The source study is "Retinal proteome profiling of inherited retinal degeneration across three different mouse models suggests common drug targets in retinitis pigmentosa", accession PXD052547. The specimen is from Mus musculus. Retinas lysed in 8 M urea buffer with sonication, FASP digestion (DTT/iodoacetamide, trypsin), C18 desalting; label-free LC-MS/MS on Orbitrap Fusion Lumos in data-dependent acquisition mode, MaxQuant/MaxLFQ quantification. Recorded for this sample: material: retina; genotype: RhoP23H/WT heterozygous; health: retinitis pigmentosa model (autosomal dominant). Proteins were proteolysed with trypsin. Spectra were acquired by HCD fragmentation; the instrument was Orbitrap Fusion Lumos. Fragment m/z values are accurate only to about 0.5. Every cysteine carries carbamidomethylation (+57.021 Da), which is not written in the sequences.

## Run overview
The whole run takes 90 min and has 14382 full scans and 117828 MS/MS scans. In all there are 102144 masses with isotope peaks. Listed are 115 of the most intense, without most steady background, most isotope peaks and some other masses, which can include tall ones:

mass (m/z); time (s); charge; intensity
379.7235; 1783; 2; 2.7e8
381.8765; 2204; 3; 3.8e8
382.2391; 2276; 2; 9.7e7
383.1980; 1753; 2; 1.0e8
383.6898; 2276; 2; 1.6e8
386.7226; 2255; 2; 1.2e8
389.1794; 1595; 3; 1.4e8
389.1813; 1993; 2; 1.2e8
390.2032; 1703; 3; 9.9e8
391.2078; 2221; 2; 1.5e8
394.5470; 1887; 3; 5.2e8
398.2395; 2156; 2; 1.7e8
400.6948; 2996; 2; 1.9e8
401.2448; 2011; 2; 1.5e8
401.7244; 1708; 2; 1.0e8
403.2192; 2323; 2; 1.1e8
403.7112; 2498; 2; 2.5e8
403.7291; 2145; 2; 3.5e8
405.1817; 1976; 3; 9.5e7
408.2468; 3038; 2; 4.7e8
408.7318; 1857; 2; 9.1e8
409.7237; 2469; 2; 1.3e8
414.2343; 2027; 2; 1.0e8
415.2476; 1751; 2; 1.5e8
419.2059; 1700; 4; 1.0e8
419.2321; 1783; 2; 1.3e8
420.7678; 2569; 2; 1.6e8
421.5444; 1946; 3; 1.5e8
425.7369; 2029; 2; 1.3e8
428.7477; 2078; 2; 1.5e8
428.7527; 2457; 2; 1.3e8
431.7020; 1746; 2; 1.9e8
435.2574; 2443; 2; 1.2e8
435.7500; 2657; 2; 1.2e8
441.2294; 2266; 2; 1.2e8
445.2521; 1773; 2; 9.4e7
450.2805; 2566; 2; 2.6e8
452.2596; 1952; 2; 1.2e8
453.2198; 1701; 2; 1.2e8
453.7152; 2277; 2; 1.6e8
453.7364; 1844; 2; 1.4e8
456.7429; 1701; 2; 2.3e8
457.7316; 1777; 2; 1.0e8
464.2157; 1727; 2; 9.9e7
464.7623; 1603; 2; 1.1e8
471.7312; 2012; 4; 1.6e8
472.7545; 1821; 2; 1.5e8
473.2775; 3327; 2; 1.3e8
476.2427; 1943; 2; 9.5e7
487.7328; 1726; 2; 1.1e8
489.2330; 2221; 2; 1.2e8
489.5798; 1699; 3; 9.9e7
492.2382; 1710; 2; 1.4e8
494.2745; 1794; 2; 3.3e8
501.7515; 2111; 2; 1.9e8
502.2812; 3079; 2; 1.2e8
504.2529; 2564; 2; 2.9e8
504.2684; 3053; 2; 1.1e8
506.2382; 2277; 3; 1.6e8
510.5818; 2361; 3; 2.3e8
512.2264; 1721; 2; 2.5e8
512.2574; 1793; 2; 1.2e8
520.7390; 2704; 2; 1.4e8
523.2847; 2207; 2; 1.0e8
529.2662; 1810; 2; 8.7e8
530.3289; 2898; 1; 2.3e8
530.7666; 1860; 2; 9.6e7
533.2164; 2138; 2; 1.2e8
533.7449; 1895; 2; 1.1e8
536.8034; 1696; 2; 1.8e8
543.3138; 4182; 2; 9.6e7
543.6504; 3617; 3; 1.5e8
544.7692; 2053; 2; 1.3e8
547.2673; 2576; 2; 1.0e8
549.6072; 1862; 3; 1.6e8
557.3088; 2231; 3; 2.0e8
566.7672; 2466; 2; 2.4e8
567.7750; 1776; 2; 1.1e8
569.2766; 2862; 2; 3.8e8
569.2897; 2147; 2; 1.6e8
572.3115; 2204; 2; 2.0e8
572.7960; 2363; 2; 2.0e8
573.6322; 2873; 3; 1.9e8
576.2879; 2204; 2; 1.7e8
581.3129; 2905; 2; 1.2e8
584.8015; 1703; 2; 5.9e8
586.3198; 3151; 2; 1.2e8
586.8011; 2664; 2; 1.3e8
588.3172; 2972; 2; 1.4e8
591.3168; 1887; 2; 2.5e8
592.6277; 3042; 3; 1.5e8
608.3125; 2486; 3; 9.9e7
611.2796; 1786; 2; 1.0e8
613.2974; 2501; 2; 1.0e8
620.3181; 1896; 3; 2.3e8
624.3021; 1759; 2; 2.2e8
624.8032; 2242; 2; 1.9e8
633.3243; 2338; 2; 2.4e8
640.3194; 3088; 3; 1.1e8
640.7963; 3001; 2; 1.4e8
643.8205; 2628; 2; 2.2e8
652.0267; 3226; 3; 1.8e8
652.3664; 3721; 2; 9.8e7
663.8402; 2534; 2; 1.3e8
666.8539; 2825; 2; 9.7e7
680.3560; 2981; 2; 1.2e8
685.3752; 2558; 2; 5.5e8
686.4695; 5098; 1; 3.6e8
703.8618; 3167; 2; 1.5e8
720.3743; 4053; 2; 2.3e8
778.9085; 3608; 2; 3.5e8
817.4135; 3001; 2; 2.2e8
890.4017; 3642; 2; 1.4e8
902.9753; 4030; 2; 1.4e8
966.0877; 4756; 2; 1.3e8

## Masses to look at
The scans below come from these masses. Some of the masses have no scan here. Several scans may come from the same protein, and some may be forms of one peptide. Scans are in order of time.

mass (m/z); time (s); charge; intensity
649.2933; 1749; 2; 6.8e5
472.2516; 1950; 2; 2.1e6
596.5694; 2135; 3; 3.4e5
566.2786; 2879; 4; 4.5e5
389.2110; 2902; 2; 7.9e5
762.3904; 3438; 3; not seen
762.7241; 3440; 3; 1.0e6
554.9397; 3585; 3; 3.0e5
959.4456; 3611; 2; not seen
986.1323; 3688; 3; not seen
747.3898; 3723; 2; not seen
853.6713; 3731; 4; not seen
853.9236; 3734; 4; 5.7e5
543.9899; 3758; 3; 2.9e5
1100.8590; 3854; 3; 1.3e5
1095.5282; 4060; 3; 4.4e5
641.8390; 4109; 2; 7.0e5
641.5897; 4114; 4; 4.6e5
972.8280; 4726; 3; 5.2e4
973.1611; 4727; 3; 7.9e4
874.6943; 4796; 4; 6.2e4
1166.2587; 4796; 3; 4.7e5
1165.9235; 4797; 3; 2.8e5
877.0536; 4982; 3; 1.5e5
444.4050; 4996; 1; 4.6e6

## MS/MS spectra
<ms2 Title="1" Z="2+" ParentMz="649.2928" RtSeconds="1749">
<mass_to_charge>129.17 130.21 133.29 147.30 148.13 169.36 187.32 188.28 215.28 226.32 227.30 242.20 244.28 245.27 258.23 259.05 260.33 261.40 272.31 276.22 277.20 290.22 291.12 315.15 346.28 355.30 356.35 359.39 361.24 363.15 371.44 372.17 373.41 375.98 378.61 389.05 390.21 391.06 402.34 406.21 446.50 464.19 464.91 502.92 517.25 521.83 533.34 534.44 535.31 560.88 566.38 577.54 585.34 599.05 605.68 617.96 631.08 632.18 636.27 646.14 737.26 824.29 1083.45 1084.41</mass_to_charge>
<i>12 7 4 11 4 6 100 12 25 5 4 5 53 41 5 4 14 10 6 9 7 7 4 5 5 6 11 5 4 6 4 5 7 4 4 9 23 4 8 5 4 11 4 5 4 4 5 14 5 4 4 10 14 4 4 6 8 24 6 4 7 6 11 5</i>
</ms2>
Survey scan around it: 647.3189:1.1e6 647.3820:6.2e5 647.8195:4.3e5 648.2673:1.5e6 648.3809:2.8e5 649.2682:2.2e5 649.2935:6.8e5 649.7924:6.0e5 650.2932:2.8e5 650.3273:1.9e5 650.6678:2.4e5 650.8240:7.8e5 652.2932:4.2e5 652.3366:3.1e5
Matched peaks: 147.30 -> y1 +K; 276.22 -> y2 +E; 363.15 -> y3 +S; 464.19 -> y4 +T; 636.27 -> y6 +GD; 737.26 -> y7 +T; 824.29 -> y8 +S; 1083.45 -> y11 +GSD; 215.28 -> b2 +TL; 272.31 -> b3 +G; 359.39 -> b4 +S; 129.17 -> y1-H2O; 258.23 -> y2-H2O; 346.28 -> y3-NH3; 187.32 -> a2; 244.28 -> a3; 1084.41 -> y11 13C
Suggested sequence: TLGSDSTGDTSEK, very high, 99%

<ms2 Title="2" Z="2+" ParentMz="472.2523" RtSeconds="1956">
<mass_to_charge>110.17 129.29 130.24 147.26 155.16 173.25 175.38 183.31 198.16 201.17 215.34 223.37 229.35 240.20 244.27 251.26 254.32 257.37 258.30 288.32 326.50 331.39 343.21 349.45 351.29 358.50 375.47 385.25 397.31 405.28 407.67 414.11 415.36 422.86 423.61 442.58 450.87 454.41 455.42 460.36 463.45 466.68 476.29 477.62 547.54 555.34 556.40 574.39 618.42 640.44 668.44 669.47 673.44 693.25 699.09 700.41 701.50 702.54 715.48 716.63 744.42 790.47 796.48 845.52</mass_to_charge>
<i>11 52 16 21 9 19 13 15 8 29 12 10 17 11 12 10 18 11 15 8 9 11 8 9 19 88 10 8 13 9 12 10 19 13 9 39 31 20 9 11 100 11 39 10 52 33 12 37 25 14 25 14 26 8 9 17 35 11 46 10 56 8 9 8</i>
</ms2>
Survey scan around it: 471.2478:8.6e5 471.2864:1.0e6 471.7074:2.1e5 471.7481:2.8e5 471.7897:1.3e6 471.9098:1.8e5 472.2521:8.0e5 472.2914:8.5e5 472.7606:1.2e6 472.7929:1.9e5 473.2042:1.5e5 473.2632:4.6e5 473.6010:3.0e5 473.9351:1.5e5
Matched peaks: 476.29 -> y4; 547.54 -> y5 +A; 618.42 -> y6 +A; 715.48 -> y7 +P; 358.50 -> y7²⁺; 415.36 -> y9²⁺ +GG; 397.31 -> b6; 201.17 -> a4; 463.45 -> prec-H2O²⁺; 716.63 -> y7 13C
Suggested sequence: GGGGPAATLSR, very high, 99%

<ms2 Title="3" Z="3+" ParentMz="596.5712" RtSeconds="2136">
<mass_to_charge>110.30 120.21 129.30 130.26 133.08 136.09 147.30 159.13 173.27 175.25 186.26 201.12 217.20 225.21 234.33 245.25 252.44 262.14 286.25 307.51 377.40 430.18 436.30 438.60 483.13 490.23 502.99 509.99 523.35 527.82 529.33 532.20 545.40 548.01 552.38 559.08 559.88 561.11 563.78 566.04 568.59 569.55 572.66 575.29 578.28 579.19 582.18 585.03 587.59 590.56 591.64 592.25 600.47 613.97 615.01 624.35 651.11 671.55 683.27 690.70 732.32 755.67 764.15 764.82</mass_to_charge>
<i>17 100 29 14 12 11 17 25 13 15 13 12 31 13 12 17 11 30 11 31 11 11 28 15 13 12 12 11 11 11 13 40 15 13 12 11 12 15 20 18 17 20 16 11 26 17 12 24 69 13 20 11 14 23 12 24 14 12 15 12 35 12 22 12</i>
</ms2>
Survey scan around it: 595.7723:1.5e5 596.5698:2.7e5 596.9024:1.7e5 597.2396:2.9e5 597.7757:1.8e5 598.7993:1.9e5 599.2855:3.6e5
Matched peaks: 147.30 -> y1 +K; 307.51 -> y2 +C; 436.30 -> y3 +E; 523.35 -> y4 +S; 624.35 -> y5 +T; 613.97 -> y10²⁺; 764.15 -> y12²⁺ +WN; 262.14 -> b2 +FN; 732.32 -> b12-H2O²⁺; 545.40 -> y9²⁺ or b4-NH3; 110.30 -> imm H; 120.21 -> imm F; 159.13 -> imm W
Suggested sequence: FNWNHCGTM[Oxidation]TSECK, very high, 99%

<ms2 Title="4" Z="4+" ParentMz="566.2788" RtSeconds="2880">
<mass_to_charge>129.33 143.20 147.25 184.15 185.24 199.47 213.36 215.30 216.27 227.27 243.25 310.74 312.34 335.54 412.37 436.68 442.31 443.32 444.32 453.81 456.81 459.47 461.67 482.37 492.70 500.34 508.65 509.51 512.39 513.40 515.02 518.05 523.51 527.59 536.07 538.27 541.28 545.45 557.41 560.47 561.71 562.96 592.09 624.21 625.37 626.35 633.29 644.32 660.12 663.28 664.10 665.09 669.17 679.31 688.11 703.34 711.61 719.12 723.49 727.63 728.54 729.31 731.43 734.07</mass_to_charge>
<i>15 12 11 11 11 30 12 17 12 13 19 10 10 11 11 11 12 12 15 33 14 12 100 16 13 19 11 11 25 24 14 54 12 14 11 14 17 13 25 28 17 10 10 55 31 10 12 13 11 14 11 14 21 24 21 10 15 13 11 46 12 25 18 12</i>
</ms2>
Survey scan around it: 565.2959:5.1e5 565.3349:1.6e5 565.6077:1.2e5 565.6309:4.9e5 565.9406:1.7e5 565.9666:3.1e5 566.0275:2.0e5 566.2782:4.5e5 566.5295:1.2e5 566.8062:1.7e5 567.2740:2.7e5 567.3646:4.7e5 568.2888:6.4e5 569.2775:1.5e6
Matched peaks: 312.34 -> y2 +HR; 461.67 -> y7²⁺; 518.05 -> y8²⁺ +L; 624.21 -> y10²⁺ +LV; 688.11 -> y11²⁺ +Q; 731.43 -> y12²⁺ +S; 442.31 -> b4; 541.28 -> b5 +V; 184.15 -> a2
Suggested sequence: NPTEVQMSQLVLPCHTNHR picked at isotope +1, high, 90%; N[Deamidated]PTEVQMSQLVLPCHTNHR, very low, 5%

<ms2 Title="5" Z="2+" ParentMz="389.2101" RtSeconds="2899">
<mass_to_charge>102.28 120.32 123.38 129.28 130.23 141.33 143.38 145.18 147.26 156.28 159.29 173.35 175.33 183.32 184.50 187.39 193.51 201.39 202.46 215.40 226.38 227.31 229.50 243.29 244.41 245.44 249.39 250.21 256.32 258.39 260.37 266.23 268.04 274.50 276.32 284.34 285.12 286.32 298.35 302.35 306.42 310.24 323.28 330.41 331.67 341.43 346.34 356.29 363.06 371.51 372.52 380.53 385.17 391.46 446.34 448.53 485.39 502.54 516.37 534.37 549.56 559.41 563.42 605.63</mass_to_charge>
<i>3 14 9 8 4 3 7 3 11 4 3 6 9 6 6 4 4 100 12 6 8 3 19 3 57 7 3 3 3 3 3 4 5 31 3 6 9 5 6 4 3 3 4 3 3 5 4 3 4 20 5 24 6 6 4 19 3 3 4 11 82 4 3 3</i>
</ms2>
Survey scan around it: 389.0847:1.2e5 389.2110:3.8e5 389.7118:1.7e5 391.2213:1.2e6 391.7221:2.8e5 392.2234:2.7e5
Matched peaks: 147.26 -> y1 +K; 244.41 -> y2 +P; 391.46 -> y3 +F; 448.53 -> y4 +G; 549.56 -> y5 +T; 229.50 -> b2 +DL; 330.41 -> b3 +T; 534.37 -> b5 +GF; 201.39 -> a2; 302.35 -> a3; 380.53 -> prec-H2O²⁺; 120.32 -> imm F
Suggested sequence: DLTGFPK, very high, 99%

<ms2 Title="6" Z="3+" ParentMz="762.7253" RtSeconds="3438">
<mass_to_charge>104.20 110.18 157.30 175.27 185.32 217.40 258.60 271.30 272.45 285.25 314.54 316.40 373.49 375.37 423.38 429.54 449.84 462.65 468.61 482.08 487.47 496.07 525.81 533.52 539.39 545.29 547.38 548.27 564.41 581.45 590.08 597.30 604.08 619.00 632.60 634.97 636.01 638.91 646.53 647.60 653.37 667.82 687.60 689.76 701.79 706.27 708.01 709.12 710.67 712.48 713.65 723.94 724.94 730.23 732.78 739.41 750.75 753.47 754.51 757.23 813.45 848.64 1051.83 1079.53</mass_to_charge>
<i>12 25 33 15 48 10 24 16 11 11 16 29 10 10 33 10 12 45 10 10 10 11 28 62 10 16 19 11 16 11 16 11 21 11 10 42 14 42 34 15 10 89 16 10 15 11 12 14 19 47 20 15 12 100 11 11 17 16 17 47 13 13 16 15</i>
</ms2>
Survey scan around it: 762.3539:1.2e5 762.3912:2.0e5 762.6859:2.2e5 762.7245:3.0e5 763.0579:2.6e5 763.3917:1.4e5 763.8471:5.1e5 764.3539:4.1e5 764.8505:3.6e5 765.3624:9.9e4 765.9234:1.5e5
Matched peaks: 175.27 -> y1 +R; 375.37 -> y3 +TV; 533.52 -> y5 +AS; 646.53 -> y6 +L; 848.64 -> y8 +SD; 468.61 -> y9²⁺ +S; 597.30 -> y12²⁺ +LGS; 185.32 -> b2 +LA; 316.40 -> b3 +M; 429.54 -> b4 +L; 604.08 -> b11²⁺; 632.60 -> b12²⁺ +G; 710.67 -> b14-H2O²⁺; 157.30 -> a2 or y1-H2O; 104.20 -> imm M; 110.18 -> imm H; 647.60 -> y6 13C
Suggested sequence: LAMLQEHVGNLGSSSDLASTVR picked at isotope +1, high, 90%

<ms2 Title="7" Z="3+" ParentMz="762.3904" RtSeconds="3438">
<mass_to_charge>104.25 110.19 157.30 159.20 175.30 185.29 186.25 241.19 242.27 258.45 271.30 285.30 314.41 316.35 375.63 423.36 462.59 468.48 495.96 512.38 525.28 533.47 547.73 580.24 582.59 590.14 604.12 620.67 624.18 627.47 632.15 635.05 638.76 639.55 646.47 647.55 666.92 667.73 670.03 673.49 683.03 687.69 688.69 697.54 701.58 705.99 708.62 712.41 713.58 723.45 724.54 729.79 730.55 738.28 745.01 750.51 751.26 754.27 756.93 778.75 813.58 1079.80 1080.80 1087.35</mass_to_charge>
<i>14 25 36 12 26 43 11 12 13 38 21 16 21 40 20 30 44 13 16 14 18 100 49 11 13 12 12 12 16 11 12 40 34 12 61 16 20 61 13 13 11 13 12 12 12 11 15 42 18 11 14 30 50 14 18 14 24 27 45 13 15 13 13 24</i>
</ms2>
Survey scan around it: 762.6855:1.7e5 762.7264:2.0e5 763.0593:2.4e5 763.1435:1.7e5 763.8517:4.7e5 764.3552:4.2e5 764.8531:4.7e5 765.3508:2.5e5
Matched peaks: 175.30 -> y1 +R; 533.47 -> y5; 646.47 -> y6 +L; 468.48 -> y9²⁺ +SSD; 1079.80 -> y11 +GS; 185.29 -> b2 +LA; 316.35 -> b3 +M; 547.73 -> b10²⁺; 604.12 -> b11²⁺ +L; 754.27 -> b15-H2O²⁺; 157.30 -> a2 or y1-H2O; 104.25 -> imm M; 110.19 -> imm H; 647.55 -> y6 13C
Suggested sequence: LAMLQEHVGNLGSSSDLASTVR, very high, 99%

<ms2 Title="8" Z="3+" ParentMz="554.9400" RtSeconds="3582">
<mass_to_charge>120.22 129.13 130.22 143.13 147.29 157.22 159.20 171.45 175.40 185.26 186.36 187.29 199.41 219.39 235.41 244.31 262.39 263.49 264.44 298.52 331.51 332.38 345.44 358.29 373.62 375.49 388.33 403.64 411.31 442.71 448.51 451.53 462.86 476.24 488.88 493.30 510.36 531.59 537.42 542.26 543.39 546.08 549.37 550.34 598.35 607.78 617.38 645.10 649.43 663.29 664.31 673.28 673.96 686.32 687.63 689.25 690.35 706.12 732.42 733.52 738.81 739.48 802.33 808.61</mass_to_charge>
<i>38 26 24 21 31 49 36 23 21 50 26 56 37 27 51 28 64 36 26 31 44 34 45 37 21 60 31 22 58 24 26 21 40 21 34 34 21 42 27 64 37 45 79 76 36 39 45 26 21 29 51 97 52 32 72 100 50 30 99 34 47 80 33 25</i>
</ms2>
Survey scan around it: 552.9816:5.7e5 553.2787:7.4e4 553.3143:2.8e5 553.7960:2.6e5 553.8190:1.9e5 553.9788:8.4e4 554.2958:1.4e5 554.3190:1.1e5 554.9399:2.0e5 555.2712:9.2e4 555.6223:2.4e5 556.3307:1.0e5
Matched peaks: 147.29 -> y1 +K; 375.49 -> y3 +DL; 187.29 -> b3²⁺ +MLK; 617.38 -> b5 +DE; 802.33 -> b7 +GQ; 645.10 -> b11²⁺; 129.13 -> y1-H2O; 345.44 -> a3; 549.37 -> prec-H2O³⁺
Suggested sequence: MLKDEGQKDENDLK, moderate, 75%; something else, very low, 25%

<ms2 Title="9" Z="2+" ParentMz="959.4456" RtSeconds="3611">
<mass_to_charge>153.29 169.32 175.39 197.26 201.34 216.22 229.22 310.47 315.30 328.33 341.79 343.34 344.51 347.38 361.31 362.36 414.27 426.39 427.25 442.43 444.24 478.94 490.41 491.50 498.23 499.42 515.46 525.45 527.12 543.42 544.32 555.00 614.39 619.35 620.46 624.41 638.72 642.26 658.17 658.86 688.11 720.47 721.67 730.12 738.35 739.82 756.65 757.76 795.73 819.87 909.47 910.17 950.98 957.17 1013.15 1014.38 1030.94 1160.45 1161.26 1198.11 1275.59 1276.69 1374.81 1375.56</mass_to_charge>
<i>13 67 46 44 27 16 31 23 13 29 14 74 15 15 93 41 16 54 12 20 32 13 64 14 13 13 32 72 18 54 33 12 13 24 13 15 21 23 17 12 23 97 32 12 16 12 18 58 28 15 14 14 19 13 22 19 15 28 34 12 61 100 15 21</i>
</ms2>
Matched peaks: 175.39 -> y1 +R; 361.31 -> y2 +W; 490.41 -> y3 +E; 619.35 -> y4 +E; 720.47 -> y5 +T; 1275.59 -> y10; 1374.81 -> y11 +V; 688.11 -> y11²⁺; 910.17 -> y15²⁺; 197.26 -> b2 +VP; 328.33 -> b3 +M; 343.34 -> y2-H2O; 169.32 -> a2; 491.50 -> y3 13C; 721.67 -> y5 13C
Suggested sequence: VPMN[Deamidated]TVDFGHVTEEWR, low, 50%; VPMNTVDFGHVTEEWR picked at isotope +1, very low, 25%; something else, very low, 25%

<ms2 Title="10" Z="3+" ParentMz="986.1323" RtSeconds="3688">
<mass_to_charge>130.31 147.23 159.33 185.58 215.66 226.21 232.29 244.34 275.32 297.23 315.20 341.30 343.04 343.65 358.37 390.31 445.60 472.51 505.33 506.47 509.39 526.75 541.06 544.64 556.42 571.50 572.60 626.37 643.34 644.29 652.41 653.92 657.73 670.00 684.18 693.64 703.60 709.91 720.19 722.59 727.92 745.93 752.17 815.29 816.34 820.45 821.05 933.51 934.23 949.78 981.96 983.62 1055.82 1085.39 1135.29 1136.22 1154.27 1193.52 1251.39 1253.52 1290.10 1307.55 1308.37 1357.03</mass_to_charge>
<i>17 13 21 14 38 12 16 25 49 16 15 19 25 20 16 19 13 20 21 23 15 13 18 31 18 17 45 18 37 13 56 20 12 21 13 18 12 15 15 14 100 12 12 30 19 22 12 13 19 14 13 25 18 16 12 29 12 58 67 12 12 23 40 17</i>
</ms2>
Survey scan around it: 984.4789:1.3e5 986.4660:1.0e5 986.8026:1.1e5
Matched peaks: 147.23 -> y1 +K; 275.32 -> y2 +K; 390.31 -> y3 +D; 505.33 -> y4 +D; 652.41 -> y5 +F; 815.29 -> y6 +Y; 643.34 -> y10²⁺; 1085.39 -> y18²⁺; 1307.55 -> y22²⁺; 343.04 -> b3 +VDQ; 572.60 -> b5 +ND; 752.17 -> b13²⁺; 315.20 -> a3; 159.33 -> imm W; 816.34 -> y6 13C
Suggested sequence: VDQNDNTSLQWSNPAQQTLYFDDKK picked at isotope +1, very low, 30%; VDQNDNTSLQWSNPAQQ[Deamidated]TLYFDDKK, very low, 25%; VDQNDNTSLQWSNPAQ[Deamidated]QTLYFDDKK, very low, 25%; something else, very low, 20%

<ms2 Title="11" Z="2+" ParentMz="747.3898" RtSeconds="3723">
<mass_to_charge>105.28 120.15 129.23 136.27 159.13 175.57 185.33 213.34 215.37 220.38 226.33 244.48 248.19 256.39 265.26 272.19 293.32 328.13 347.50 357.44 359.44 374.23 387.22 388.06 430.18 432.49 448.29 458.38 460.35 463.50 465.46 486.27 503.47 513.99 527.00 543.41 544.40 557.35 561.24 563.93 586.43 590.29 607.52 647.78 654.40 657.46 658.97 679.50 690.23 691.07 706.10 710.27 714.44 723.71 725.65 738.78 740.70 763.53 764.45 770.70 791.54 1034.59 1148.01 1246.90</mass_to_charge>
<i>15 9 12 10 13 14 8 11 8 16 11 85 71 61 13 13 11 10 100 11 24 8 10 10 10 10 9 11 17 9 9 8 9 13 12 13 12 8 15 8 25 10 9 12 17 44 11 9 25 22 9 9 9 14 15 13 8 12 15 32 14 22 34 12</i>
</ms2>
Matched peaks: 244.48 -> y2 +PK; 359.44 -> y3 +D; 458.38 -> y4 +V; 586.43 -> y5 +Q; 657.46 -> y6 +A; 770.70 -> y7 +L; 1034.59 -> y9 +TY; 1148.01 -> y10 +I; 1246.90 -> y11 +V; 248.19 -> b2 +SC; 347.50 -> b3 +V; 460.35 -> b4 +I; 561.24 -> b5 +T; 129.23 -> y1-H2O; 226.33 -> y2-H2O; 543.41 -> b5-H2O; 220.38 -> a2; 432.49 -> a4; 738.78 -> prec-H2O²⁺; 136.27 -> imm Y
Suggested sequence: SCVITYLAQVDPK, very high, 99%

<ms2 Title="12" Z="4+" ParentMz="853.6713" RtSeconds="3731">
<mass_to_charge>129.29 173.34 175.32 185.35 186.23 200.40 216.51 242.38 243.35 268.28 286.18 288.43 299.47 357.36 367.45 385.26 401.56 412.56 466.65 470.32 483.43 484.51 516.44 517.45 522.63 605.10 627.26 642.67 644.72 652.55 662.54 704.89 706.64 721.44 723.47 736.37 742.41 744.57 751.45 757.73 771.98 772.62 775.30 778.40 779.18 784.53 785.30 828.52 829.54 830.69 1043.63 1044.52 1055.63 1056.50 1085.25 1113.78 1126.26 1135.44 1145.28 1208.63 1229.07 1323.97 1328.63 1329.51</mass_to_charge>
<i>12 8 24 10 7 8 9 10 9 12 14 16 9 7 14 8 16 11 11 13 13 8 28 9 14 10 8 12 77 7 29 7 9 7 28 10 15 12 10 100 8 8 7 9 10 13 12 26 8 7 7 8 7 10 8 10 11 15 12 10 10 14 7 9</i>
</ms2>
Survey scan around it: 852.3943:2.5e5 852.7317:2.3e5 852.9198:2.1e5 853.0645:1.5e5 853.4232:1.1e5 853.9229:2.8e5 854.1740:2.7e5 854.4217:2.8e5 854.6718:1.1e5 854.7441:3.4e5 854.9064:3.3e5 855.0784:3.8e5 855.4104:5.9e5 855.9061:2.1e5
Matched peaks: 175.32 -> y1 +R; 288.43 -> y2 +I; 401.56 -> y3 +I; 516.44 -> y4 +D; 644.72 -> y5 +Q; 757.73 -> y6 +I; 1043.63 -> y9 +SQA; 522.63 -> y9²⁺; 744.57 -> y14²⁺; 200.40 -> b2 +KA; 299.47 -> b3 +V; 412.56 -> b4 +L; 483.43 -> b5 +A; 242.38 -> b5²⁺; 286.18 -> b6²⁺ +S; 721.44 -> b13²⁺; 771.98 -> b14²⁺ +T; 642.67 -> b18³⁺; 1055.63 -> b20²⁺ +GQ; 723.47 -> b21³⁺ +G; 828.52 -> y7 or y23³⁺; 517.45 -> y4 13C
Suggested sequence: KAVLASMDNENMHTPDIGGQGTTSQAIQDIIR, very high, 99%

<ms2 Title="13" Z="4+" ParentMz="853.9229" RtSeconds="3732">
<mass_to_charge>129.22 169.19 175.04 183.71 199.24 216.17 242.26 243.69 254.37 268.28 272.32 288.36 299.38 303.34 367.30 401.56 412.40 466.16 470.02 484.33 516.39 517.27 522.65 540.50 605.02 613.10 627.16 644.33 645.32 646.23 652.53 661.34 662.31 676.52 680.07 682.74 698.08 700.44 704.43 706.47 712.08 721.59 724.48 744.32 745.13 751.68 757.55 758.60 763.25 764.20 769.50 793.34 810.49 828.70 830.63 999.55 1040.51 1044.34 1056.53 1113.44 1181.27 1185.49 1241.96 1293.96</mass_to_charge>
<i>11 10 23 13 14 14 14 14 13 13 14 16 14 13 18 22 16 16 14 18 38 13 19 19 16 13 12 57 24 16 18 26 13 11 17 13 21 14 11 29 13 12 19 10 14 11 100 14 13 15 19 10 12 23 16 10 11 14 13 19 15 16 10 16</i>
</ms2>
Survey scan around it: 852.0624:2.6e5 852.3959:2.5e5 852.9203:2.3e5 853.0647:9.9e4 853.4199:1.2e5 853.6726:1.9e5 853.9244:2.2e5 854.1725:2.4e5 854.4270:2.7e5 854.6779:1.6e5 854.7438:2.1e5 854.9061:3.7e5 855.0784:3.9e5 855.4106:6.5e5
Matched peaks: 175.04 -> y1 +R; 288.36 -> y2 +I; 401.56 -> y3 +I; 516.39 -> y4 +D; 644.33 -> y5 +Q; 757.55 -> y6 +I; 828.70 -> y7 +A; 522.65 -> y9²⁺ +SQ; 1241.96 -> y23²⁺; 299.38 -> b3 +KAV; 412.40 -> b4 +L; 242.26 -> b5²⁺ +A; 721.59 -> b13²⁺; 1185.49 -> b23²⁺; 810.49 -> y7-H2O; 517.27 -> y4 13C; 645.32 -> y5 13C; 758.60 -> y6 13C
Suggested sequence: KAVLASMDNENMHTPDIGGQGTTSQAIQDIIR picked at isotope +1, moderate, 75%; KAVLASMDNEN[Deamidated]MHTPDIGGQGTTSQAIQDIIR, very low, 5%; something else, very low, 20%

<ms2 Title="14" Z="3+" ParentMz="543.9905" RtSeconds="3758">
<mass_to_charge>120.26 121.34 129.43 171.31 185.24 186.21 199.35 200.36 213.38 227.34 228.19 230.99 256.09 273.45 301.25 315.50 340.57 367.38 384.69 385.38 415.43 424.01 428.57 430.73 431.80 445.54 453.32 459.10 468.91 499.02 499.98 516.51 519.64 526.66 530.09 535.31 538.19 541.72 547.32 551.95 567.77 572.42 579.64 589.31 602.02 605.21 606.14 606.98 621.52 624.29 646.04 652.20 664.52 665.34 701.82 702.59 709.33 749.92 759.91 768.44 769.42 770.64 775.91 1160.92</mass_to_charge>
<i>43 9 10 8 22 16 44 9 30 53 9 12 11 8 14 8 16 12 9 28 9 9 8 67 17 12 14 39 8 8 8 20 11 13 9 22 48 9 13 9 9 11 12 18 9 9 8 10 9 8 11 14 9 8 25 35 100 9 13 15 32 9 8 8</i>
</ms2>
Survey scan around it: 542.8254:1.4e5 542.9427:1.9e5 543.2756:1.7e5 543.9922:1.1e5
Matched peaks: no ion series assigned
Suggested sequence: unknown

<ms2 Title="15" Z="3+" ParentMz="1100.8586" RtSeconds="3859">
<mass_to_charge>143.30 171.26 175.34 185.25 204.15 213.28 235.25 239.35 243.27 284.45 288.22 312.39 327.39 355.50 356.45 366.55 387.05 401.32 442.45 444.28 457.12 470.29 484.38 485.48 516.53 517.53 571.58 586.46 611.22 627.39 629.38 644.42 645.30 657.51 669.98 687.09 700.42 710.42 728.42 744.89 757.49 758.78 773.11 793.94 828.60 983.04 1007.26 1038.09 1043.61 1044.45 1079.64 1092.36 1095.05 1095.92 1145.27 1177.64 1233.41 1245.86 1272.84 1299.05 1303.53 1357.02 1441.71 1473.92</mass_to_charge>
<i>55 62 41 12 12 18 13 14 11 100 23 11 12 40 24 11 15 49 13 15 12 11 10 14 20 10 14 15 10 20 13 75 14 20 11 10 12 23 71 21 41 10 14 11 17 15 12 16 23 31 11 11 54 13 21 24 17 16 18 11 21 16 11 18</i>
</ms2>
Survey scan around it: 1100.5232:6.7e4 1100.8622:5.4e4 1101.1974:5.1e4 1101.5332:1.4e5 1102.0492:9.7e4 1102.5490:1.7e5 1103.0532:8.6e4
Relative to scan 12, the neutral mass is about 111.10 Da lighter. Recurring here: scan 12's y1, y2, y3, y4, y5, y6 and y14²⁺.
Matched peaks: 175.34 -> y1 +R; 288.22 -> y2 +I; 401.32 -> y3 +I; 516.53 -> y4 +D; 644.42 -> y5 +Q; 757.49 -> y6 +I; 828.60 -> y7 +A; 1303.53 -> y12; 744.89 -> y14²⁺ +GQ; 1177.64 -> y22²⁺; 1299.05 -> y24²⁺ +NE; 1357.02 -> y25²⁺ +D; 1473.92 -> y27²⁺ +SM[Oxidation]; 983.04 -> y27³⁺; 171.26 -> b2 +AV; 284.45 -> b3 +L; 355.50 -> b4 +A; 442.45 -> b5 +S; 1272.84 -> b25²⁺; 627.39 -> y5-NH3; 1441.71 -> b28-H2O²⁺; 143.30 -> a2; 1044.45 -> y9 or y29³⁺; 1095.05 -> prec-H2O³⁺; 645.30 -> y5 13C
Suggested sequence: AVLASM[Oxidation]DNENMHTPDIGGQGTTSQ[Deamidated]AIQDIIR, low, 55%; AVLASM[Oxidation]DNENMHTPDIGGQ[Deamidated]GTTSQAIQDIIR, very low, 15%; AVLASM[Oxidation]DNEN[Deamidated]MHTPDIGGQGTTSQAIQDIIR, very low, 10%; something else, very low, 20%

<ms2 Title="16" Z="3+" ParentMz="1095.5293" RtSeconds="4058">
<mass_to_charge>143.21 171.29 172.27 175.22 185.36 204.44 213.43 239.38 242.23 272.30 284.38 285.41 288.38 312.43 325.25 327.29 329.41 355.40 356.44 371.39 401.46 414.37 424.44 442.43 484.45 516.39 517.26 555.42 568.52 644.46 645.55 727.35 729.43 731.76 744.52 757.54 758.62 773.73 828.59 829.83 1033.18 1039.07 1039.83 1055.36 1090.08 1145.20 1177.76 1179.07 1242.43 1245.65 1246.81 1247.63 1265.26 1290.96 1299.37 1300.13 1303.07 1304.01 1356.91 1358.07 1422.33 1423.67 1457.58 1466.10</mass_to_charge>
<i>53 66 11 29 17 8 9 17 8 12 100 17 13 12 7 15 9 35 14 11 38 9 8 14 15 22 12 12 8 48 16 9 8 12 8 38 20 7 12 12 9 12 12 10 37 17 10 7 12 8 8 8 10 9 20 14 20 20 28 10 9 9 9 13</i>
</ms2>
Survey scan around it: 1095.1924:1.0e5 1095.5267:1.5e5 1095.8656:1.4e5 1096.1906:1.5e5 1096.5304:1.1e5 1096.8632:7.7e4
Against scan 12, the neutral mass is about 127.09 Da lighter. Shared peaks include that scan's y1, y2, y3, y4, y5 and y6.
Matched peaks: 175.22 -> y1 +R; 288.38 -> y2 +I; 401.46 -> y3 +I; 516.39 -> y4 +D; 644.46 -> y5 +Q; 757.54 -> y6 +I; 828.59 -> y7 +A; 773.73 -> y15²⁺; 1055.36 -> y20²⁺; 1177.76 -> y22²⁺ +NM; 1242.43 -> y23²⁺ +E; 1299.37 -> y24²⁺ +N; 1356.91 -> y25²⁺ +D; 1422.33 -> y26²⁺ +M; 1466.10 -> y27²⁺ +S; 1039.07 -> y29³⁺ +LA; 171.29 -> b2 +AV; 284.38 -> b3 +L; 355.40 -> b4 +A; 442.43 -> b5 +S; 424.44 -> b5-H2O; 555.42 -> b6-H2O; 143.21 -> a2; 414.37 -> a5; 645.55 -> y5 13C; 758.62 -> y6 13C
Suggested sequence: AVLASMDNENMHTPDIGGQGTTSQ[Deamidated]AIQDIIR, low, 50%; AVLASMDNENMHTPDIGGQGTTSQAIQDIIR picked at isotope +1, very low, 15%; AVLASMDNENMHTPDIGGQ[Deamidated]GTTSQAIQDIIR, very low, 15%; AVLASMDNEN[Deamidated]MHTPDIGGQGTTSQAIQDIIR, very low, 5%; something else, very low, 15%

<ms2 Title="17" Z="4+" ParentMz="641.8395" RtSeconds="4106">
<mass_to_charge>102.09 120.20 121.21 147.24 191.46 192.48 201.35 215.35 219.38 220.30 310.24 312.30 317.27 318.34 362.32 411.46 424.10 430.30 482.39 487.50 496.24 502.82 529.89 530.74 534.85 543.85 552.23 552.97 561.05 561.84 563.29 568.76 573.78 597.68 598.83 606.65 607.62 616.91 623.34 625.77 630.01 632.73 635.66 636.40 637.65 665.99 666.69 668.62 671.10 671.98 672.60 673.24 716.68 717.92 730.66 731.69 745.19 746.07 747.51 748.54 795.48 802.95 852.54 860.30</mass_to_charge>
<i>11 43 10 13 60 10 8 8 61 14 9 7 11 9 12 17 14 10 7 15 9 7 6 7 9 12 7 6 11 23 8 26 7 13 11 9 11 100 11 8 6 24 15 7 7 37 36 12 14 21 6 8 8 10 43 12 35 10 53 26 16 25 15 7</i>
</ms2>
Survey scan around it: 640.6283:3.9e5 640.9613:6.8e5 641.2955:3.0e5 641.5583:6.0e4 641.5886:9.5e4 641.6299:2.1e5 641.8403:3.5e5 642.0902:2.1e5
Matched peaks: 147.24 -> y1 +K; 317.27 -> y3 +AV; 430.30 -> y4 +L; 632.73 -> y6 +AM; 747.51 -> y7 +D; 424.10 -> y8²⁺ +V; 496.24 -> b8²⁺; 665.99 -> b11²⁺ +LQV; 730.66 -> b12²⁺ +E; 748.54 -> y7 13C
Suggested sequence: RPIAQWHTLQVEEEVDAMLAVK picked at isotope +1, moderate, 75%; R[Deamidated]PIAQWHTLQVEEEVDAMLAVK, very low, 5%; something else, very low, 20%

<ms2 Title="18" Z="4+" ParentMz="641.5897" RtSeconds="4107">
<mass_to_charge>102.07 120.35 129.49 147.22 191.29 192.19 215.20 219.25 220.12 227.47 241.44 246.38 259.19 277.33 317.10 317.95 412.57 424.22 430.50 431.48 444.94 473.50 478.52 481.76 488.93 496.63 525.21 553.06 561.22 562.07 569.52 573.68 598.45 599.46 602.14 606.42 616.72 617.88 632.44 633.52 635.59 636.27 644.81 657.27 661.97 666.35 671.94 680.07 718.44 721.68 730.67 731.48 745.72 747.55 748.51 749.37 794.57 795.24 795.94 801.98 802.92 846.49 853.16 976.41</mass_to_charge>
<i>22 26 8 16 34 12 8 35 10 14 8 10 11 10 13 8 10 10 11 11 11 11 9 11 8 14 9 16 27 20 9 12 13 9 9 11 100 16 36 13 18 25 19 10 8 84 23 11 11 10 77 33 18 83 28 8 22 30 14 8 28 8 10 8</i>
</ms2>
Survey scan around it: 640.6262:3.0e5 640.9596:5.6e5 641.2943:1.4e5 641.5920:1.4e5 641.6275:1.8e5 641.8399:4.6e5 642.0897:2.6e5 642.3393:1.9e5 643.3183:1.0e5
Matched peaks: 147.22 -> y1 +K; 246.38 -> y2 +V; 430.50 -> y4 +LA; 561.22 -> y5 +M; 632.44 -> y6 +A; 747.55 -> y7 +D; 846.49 -> y8 +V; 616.72 -> b10²⁺; 666.35 -> b11²⁺ +V; 730.67 -> b12²⁺ +E; 795.24 -> b13²⁺ +E; 317.10 -> y3 or y6²⁺; 633.52 -> y6 13C; 748.51 -> y7 13C
Suggested sequence: RPIAQWHTLQVEEEVDAMLAVK, very high, 99%

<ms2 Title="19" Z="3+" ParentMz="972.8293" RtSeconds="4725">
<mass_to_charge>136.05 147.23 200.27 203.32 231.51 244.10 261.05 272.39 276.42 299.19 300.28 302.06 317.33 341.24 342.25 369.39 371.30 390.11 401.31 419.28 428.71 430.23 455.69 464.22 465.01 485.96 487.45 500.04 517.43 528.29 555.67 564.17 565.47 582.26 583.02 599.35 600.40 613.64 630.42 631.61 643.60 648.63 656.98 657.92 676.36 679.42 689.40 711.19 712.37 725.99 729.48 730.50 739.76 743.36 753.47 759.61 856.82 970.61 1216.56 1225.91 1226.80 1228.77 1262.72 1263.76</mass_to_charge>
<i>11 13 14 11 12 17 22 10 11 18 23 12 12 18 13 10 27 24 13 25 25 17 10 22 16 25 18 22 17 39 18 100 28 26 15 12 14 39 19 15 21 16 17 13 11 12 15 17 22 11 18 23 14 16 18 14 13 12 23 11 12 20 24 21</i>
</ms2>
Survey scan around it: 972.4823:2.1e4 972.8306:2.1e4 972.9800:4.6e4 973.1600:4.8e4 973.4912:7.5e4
Matched peaks: 147.23 -> y1 +K; 517.43 -> y4 +QEL; 630.42 -> y5 +L; 970.61 -> y8 +PDQ; 485.96 -> y8²⁺; 1262.72 -> y10 +YE; 743.36 -> b6; 428.71 -> b7²⁺ +L; 464.22 -> b8²⁺ +A; 528.29 -> b9²⁺ +Q; 564.17 -> b10²⁺ +A; 613.64 -> b11²⁺ +V; 656.98 -> b12²⁺ +S; 136.05 -> imm Y; 1263.76 -> y10 13C
Suggested sequence: HELDTFLAQAVSTQLYEPDQLQELK, very high, 99%

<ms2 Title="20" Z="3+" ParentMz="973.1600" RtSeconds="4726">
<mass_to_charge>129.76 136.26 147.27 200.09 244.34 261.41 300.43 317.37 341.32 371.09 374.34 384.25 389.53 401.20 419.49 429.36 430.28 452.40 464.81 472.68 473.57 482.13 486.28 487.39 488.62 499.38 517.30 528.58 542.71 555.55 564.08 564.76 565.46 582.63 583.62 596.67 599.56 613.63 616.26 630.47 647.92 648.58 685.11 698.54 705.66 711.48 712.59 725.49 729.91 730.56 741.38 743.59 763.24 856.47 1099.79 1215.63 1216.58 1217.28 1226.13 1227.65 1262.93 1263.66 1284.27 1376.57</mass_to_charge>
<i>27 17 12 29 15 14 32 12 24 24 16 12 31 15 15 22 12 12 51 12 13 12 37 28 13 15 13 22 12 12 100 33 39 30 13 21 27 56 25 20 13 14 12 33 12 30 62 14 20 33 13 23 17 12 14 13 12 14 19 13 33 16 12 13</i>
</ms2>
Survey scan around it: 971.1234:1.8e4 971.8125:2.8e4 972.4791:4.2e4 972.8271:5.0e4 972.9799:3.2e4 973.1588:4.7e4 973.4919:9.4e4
Matched peaks: 147.27 -> y1 +K; 389.53 -> y3 +EL; 517.30 -> y4 +Q; 630.47 -> y5 +L; 1099.79 -> y9; 1262.93 -> y10 +Y; 596.67 -> b5; 743.59 -> b6 +F; 856.47 -> b7 +L; 528.58 -> b9²⁺ +AQ; 564.08 -> b10²⁺ +A; 725.49 -> b6-H2O; 698.54 -> b13-H2O²⁺; 613.63 -> b11²⁺ or y5-NH3; 136.26 -> imm Y
Suggested sequence: HELDTFLAQAVSTQLYEPDQLQELK picked at isotope +1, moderate, 70%; HELDTFLAQAVSTQLYEPDQ[Deamidated]LQELK, very low, 10%; something else, very low, 20%

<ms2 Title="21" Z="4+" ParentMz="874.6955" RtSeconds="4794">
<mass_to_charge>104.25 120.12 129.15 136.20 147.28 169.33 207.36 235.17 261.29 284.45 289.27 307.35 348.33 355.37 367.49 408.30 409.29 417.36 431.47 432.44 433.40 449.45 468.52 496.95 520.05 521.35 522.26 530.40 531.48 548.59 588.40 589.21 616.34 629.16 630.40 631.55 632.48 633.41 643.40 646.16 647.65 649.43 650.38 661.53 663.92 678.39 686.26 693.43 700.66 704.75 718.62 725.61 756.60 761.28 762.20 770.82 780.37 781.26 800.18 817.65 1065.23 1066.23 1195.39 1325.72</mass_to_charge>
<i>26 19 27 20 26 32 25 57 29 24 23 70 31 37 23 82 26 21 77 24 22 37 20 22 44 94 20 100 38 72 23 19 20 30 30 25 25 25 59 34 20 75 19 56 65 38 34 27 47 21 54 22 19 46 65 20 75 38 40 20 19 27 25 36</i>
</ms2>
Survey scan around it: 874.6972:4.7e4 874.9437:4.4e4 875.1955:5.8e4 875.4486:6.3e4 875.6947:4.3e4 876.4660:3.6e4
Matched peaks: 147.28 -> y1 +K; 307.35 -> y2 +C; 408.30 -> y3 +T; 521.35 -> y4 +L; 261.29 -> y4²⁺; 649.43 -> y5 +Q; 780.37 -> y6 +M; 1325.72 -> y11; 235.17 -> b2 +AY; 348.33 -> b3 +L; 449.45 -> b4 +T; 548.59 -> b5 +V; 661.53 -> b6 +L; 718.62 -> b7 +G; 817.65 -> b8 +V; 129.15 -> y1-H2O; 289.27 -> y2-H2O; 632.48 -> y5-NH3; 530.40 -> b5-H2O; 207.36 -> a2; 104.25 -> imm M; 120.12 -> imm F; 136.20 -> imm Y; 409.29 -> y3 13C; 522.26 -> y4 13C; 531.48 -> b5-H2O 13C; 650.38 -> y5 13C; 781.26 -> y6 13C
Suggested sequence: AYLTVLGVPEKPQISGFSSPVMEGDLMQLTCK, very high, 99%

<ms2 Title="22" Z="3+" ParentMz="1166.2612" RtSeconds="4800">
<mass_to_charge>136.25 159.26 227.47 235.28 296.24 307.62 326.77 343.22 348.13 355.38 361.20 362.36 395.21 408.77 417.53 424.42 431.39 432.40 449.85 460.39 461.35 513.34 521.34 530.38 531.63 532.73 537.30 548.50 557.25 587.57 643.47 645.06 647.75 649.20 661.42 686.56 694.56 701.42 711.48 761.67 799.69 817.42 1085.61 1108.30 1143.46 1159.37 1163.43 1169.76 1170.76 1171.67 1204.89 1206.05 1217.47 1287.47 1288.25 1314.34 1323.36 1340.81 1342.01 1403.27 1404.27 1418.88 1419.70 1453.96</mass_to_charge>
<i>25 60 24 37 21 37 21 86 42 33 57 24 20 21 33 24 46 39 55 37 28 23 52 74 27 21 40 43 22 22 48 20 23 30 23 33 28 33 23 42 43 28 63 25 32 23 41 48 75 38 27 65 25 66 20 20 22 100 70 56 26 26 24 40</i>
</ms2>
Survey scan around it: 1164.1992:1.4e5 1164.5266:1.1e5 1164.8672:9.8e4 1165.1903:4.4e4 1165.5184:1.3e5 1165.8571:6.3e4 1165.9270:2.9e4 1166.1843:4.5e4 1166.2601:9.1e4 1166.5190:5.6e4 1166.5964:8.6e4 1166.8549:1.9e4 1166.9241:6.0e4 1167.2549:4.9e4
Matched peaks: 521.34 -> y4; 649.20 -> y5 +Q; 761.67 -> y13²⁺; 1163.43 -> y21²⁺; 235.28 -> b2 +AY; 348.13 -> b3 +L; 548.50 -> b5 +TV; 661.42 -> b6 +L; 817.42 -> b8 +GV; 136.25 -> imm Y
Suggested sequence: AYLTVLGVPEKPQISGFSSPVMEGDLMQLTCK picked at isotope +1, moderate, 70%; AYLTVLGVPEKPQ[Deamidated]ISGFSSPVMEGDLMQLTCK, very low, 10%; AYLTVLGVPEKPQISGFSSPVMEGDLMQ[Deamidated]LTCK, very low, 5%; something else, very low, 15%

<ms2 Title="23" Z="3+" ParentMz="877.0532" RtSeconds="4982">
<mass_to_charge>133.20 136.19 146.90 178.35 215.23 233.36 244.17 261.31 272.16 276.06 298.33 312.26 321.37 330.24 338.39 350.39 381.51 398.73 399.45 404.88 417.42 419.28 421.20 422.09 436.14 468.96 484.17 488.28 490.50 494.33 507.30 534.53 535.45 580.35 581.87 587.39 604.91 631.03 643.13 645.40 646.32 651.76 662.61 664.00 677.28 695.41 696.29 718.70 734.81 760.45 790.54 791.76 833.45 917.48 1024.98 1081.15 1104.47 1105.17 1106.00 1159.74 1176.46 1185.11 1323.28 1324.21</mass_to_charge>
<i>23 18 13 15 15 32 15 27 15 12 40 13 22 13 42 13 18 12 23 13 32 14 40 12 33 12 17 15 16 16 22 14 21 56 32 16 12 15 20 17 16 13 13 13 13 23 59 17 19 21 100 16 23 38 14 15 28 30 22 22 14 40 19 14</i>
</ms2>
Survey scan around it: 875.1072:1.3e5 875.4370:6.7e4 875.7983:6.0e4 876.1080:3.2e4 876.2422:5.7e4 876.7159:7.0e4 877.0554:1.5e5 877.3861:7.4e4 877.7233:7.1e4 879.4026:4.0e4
Matched peaks: 338.39 -> y2 +YR; 580.35 -> y4 +IE; 695.41 -> y5 +D; 1159.74 -> y9; 718.70 -> y11²⁺ +LY; 917.48 -> y15²⁺; 1104.47 -> y18²⁺ +CDV; 261.31 -> b2 +ME; 421.20 -> b3 +C; 696.29 -> b5 +CD; 233.36 -> a2; 1024.98 -> b17²⁺ or y17²⁺; 136.19 -> imm Y; 422.09 -> b3 13C
Suggested sequence: MECCDVPAETLYDVLHDIEYR picked at isotope +1, high, 90%

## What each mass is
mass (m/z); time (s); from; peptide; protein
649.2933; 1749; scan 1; TLGSDSTGDTSEK; Arvcf
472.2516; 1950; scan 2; GGGGPAATLSR; Arvcf
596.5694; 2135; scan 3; FNWNHCGTM[Oxidation]TSECK; Folr1
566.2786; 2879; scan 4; NPTEVQMSQLVLPCHTNHR picked at isotope +1; Acot11
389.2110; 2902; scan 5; DLTGFPK; A2m
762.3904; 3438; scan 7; LAMLQEHVGNLGSSSDLASTVR; Ckap4
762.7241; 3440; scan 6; LAMLQEHVGNLGSSSDLASTVR picked at isotope +1; Ckap4
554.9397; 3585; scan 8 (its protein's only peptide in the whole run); MLKDEGQKDENDLK (uncertain); Mical2, if the peptide is right (rests on one peptide)
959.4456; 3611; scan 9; VPMN[Deamidated]TVDFGHVTEEWR (uncertain); Syt1, if the peptide is right
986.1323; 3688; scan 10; VDQNDNTSLQWSNPAQQTLYFDDKK picked at isotope +1 (only a guess); Cadm2, if the peptide is right
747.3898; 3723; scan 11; SCVITYLAQVDPK; Stard10
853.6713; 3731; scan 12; KAVLASMDNENMHTPDIGGQGTTSQAIQDIIR; Idh3g
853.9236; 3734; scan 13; KAVLASMDNENMHTPDIGGQGTTSQAIQDIIR picked at isotope +1 (uncertain); Idh3g, if the peptide is right
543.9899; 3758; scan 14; unlabelled; -
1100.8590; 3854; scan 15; AVLASM[Oxidation]DNENMHTPDIGGQGTTSQ[Deamidated]AIQDIIR (uncertain); Idh3g, if the peptide is right
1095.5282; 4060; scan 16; AVLASMDNENMHTPDIGGQGTTSQ[Deamidated]AIQDIIR (modification uncertain); Idh3g
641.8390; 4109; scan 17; RPIAQWHTLQVEEEVDAMLAVK picked at isotope +1 (modification uncertain); Syt1
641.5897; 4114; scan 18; RPIAQWHTLQVEEEVDAMLAVK; Syt1
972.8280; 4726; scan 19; HELDTFLAQAVSTQLYEPDQLQELK; Fam120c
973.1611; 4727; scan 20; HELDTFLAQAVSTQLYEPDQLQELK picked at isotope +1 (modification uncertain); Fam120c
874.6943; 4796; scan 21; AYLTVLGVPEKPQISGFSSPVMEGDLMQLTCK; Cadm2
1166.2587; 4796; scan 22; AYLTVLGVPEKPQISGFSSPVMEGDLMQLTCK picked at isotope +1 (modification uncertain); Cadm2
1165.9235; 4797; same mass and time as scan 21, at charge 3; AYLTVLGVPEKPQISGFSSPVMEGDLMQLTCK; Cadm2
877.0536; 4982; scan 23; MECCDVPAETLYDVLHDIEYR picked at isotope +1; Stard10
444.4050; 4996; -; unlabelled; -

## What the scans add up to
- Scans 1 and 2: 2 peptides of Splicing regulator ARVCF (Arvcf, P98203). These scans cover residues 172-182 and 911-923 of its 962 residues.
- Scans 11 and 23: 2 peptides of START domain-containing protein 10 (Stard10, Q9JMD3). These scans cover residues 72-92 and 180-192 of its 291 residues.
- Scans 12 and 16: 2 peptides of Isocitrate dehydrogenase [NAD] subunit gamma 1, mitochondrial (Idh3g, P70404). These scans cover residues 350-381 of its 393 residues. Scans 13 and 15 may belong here too.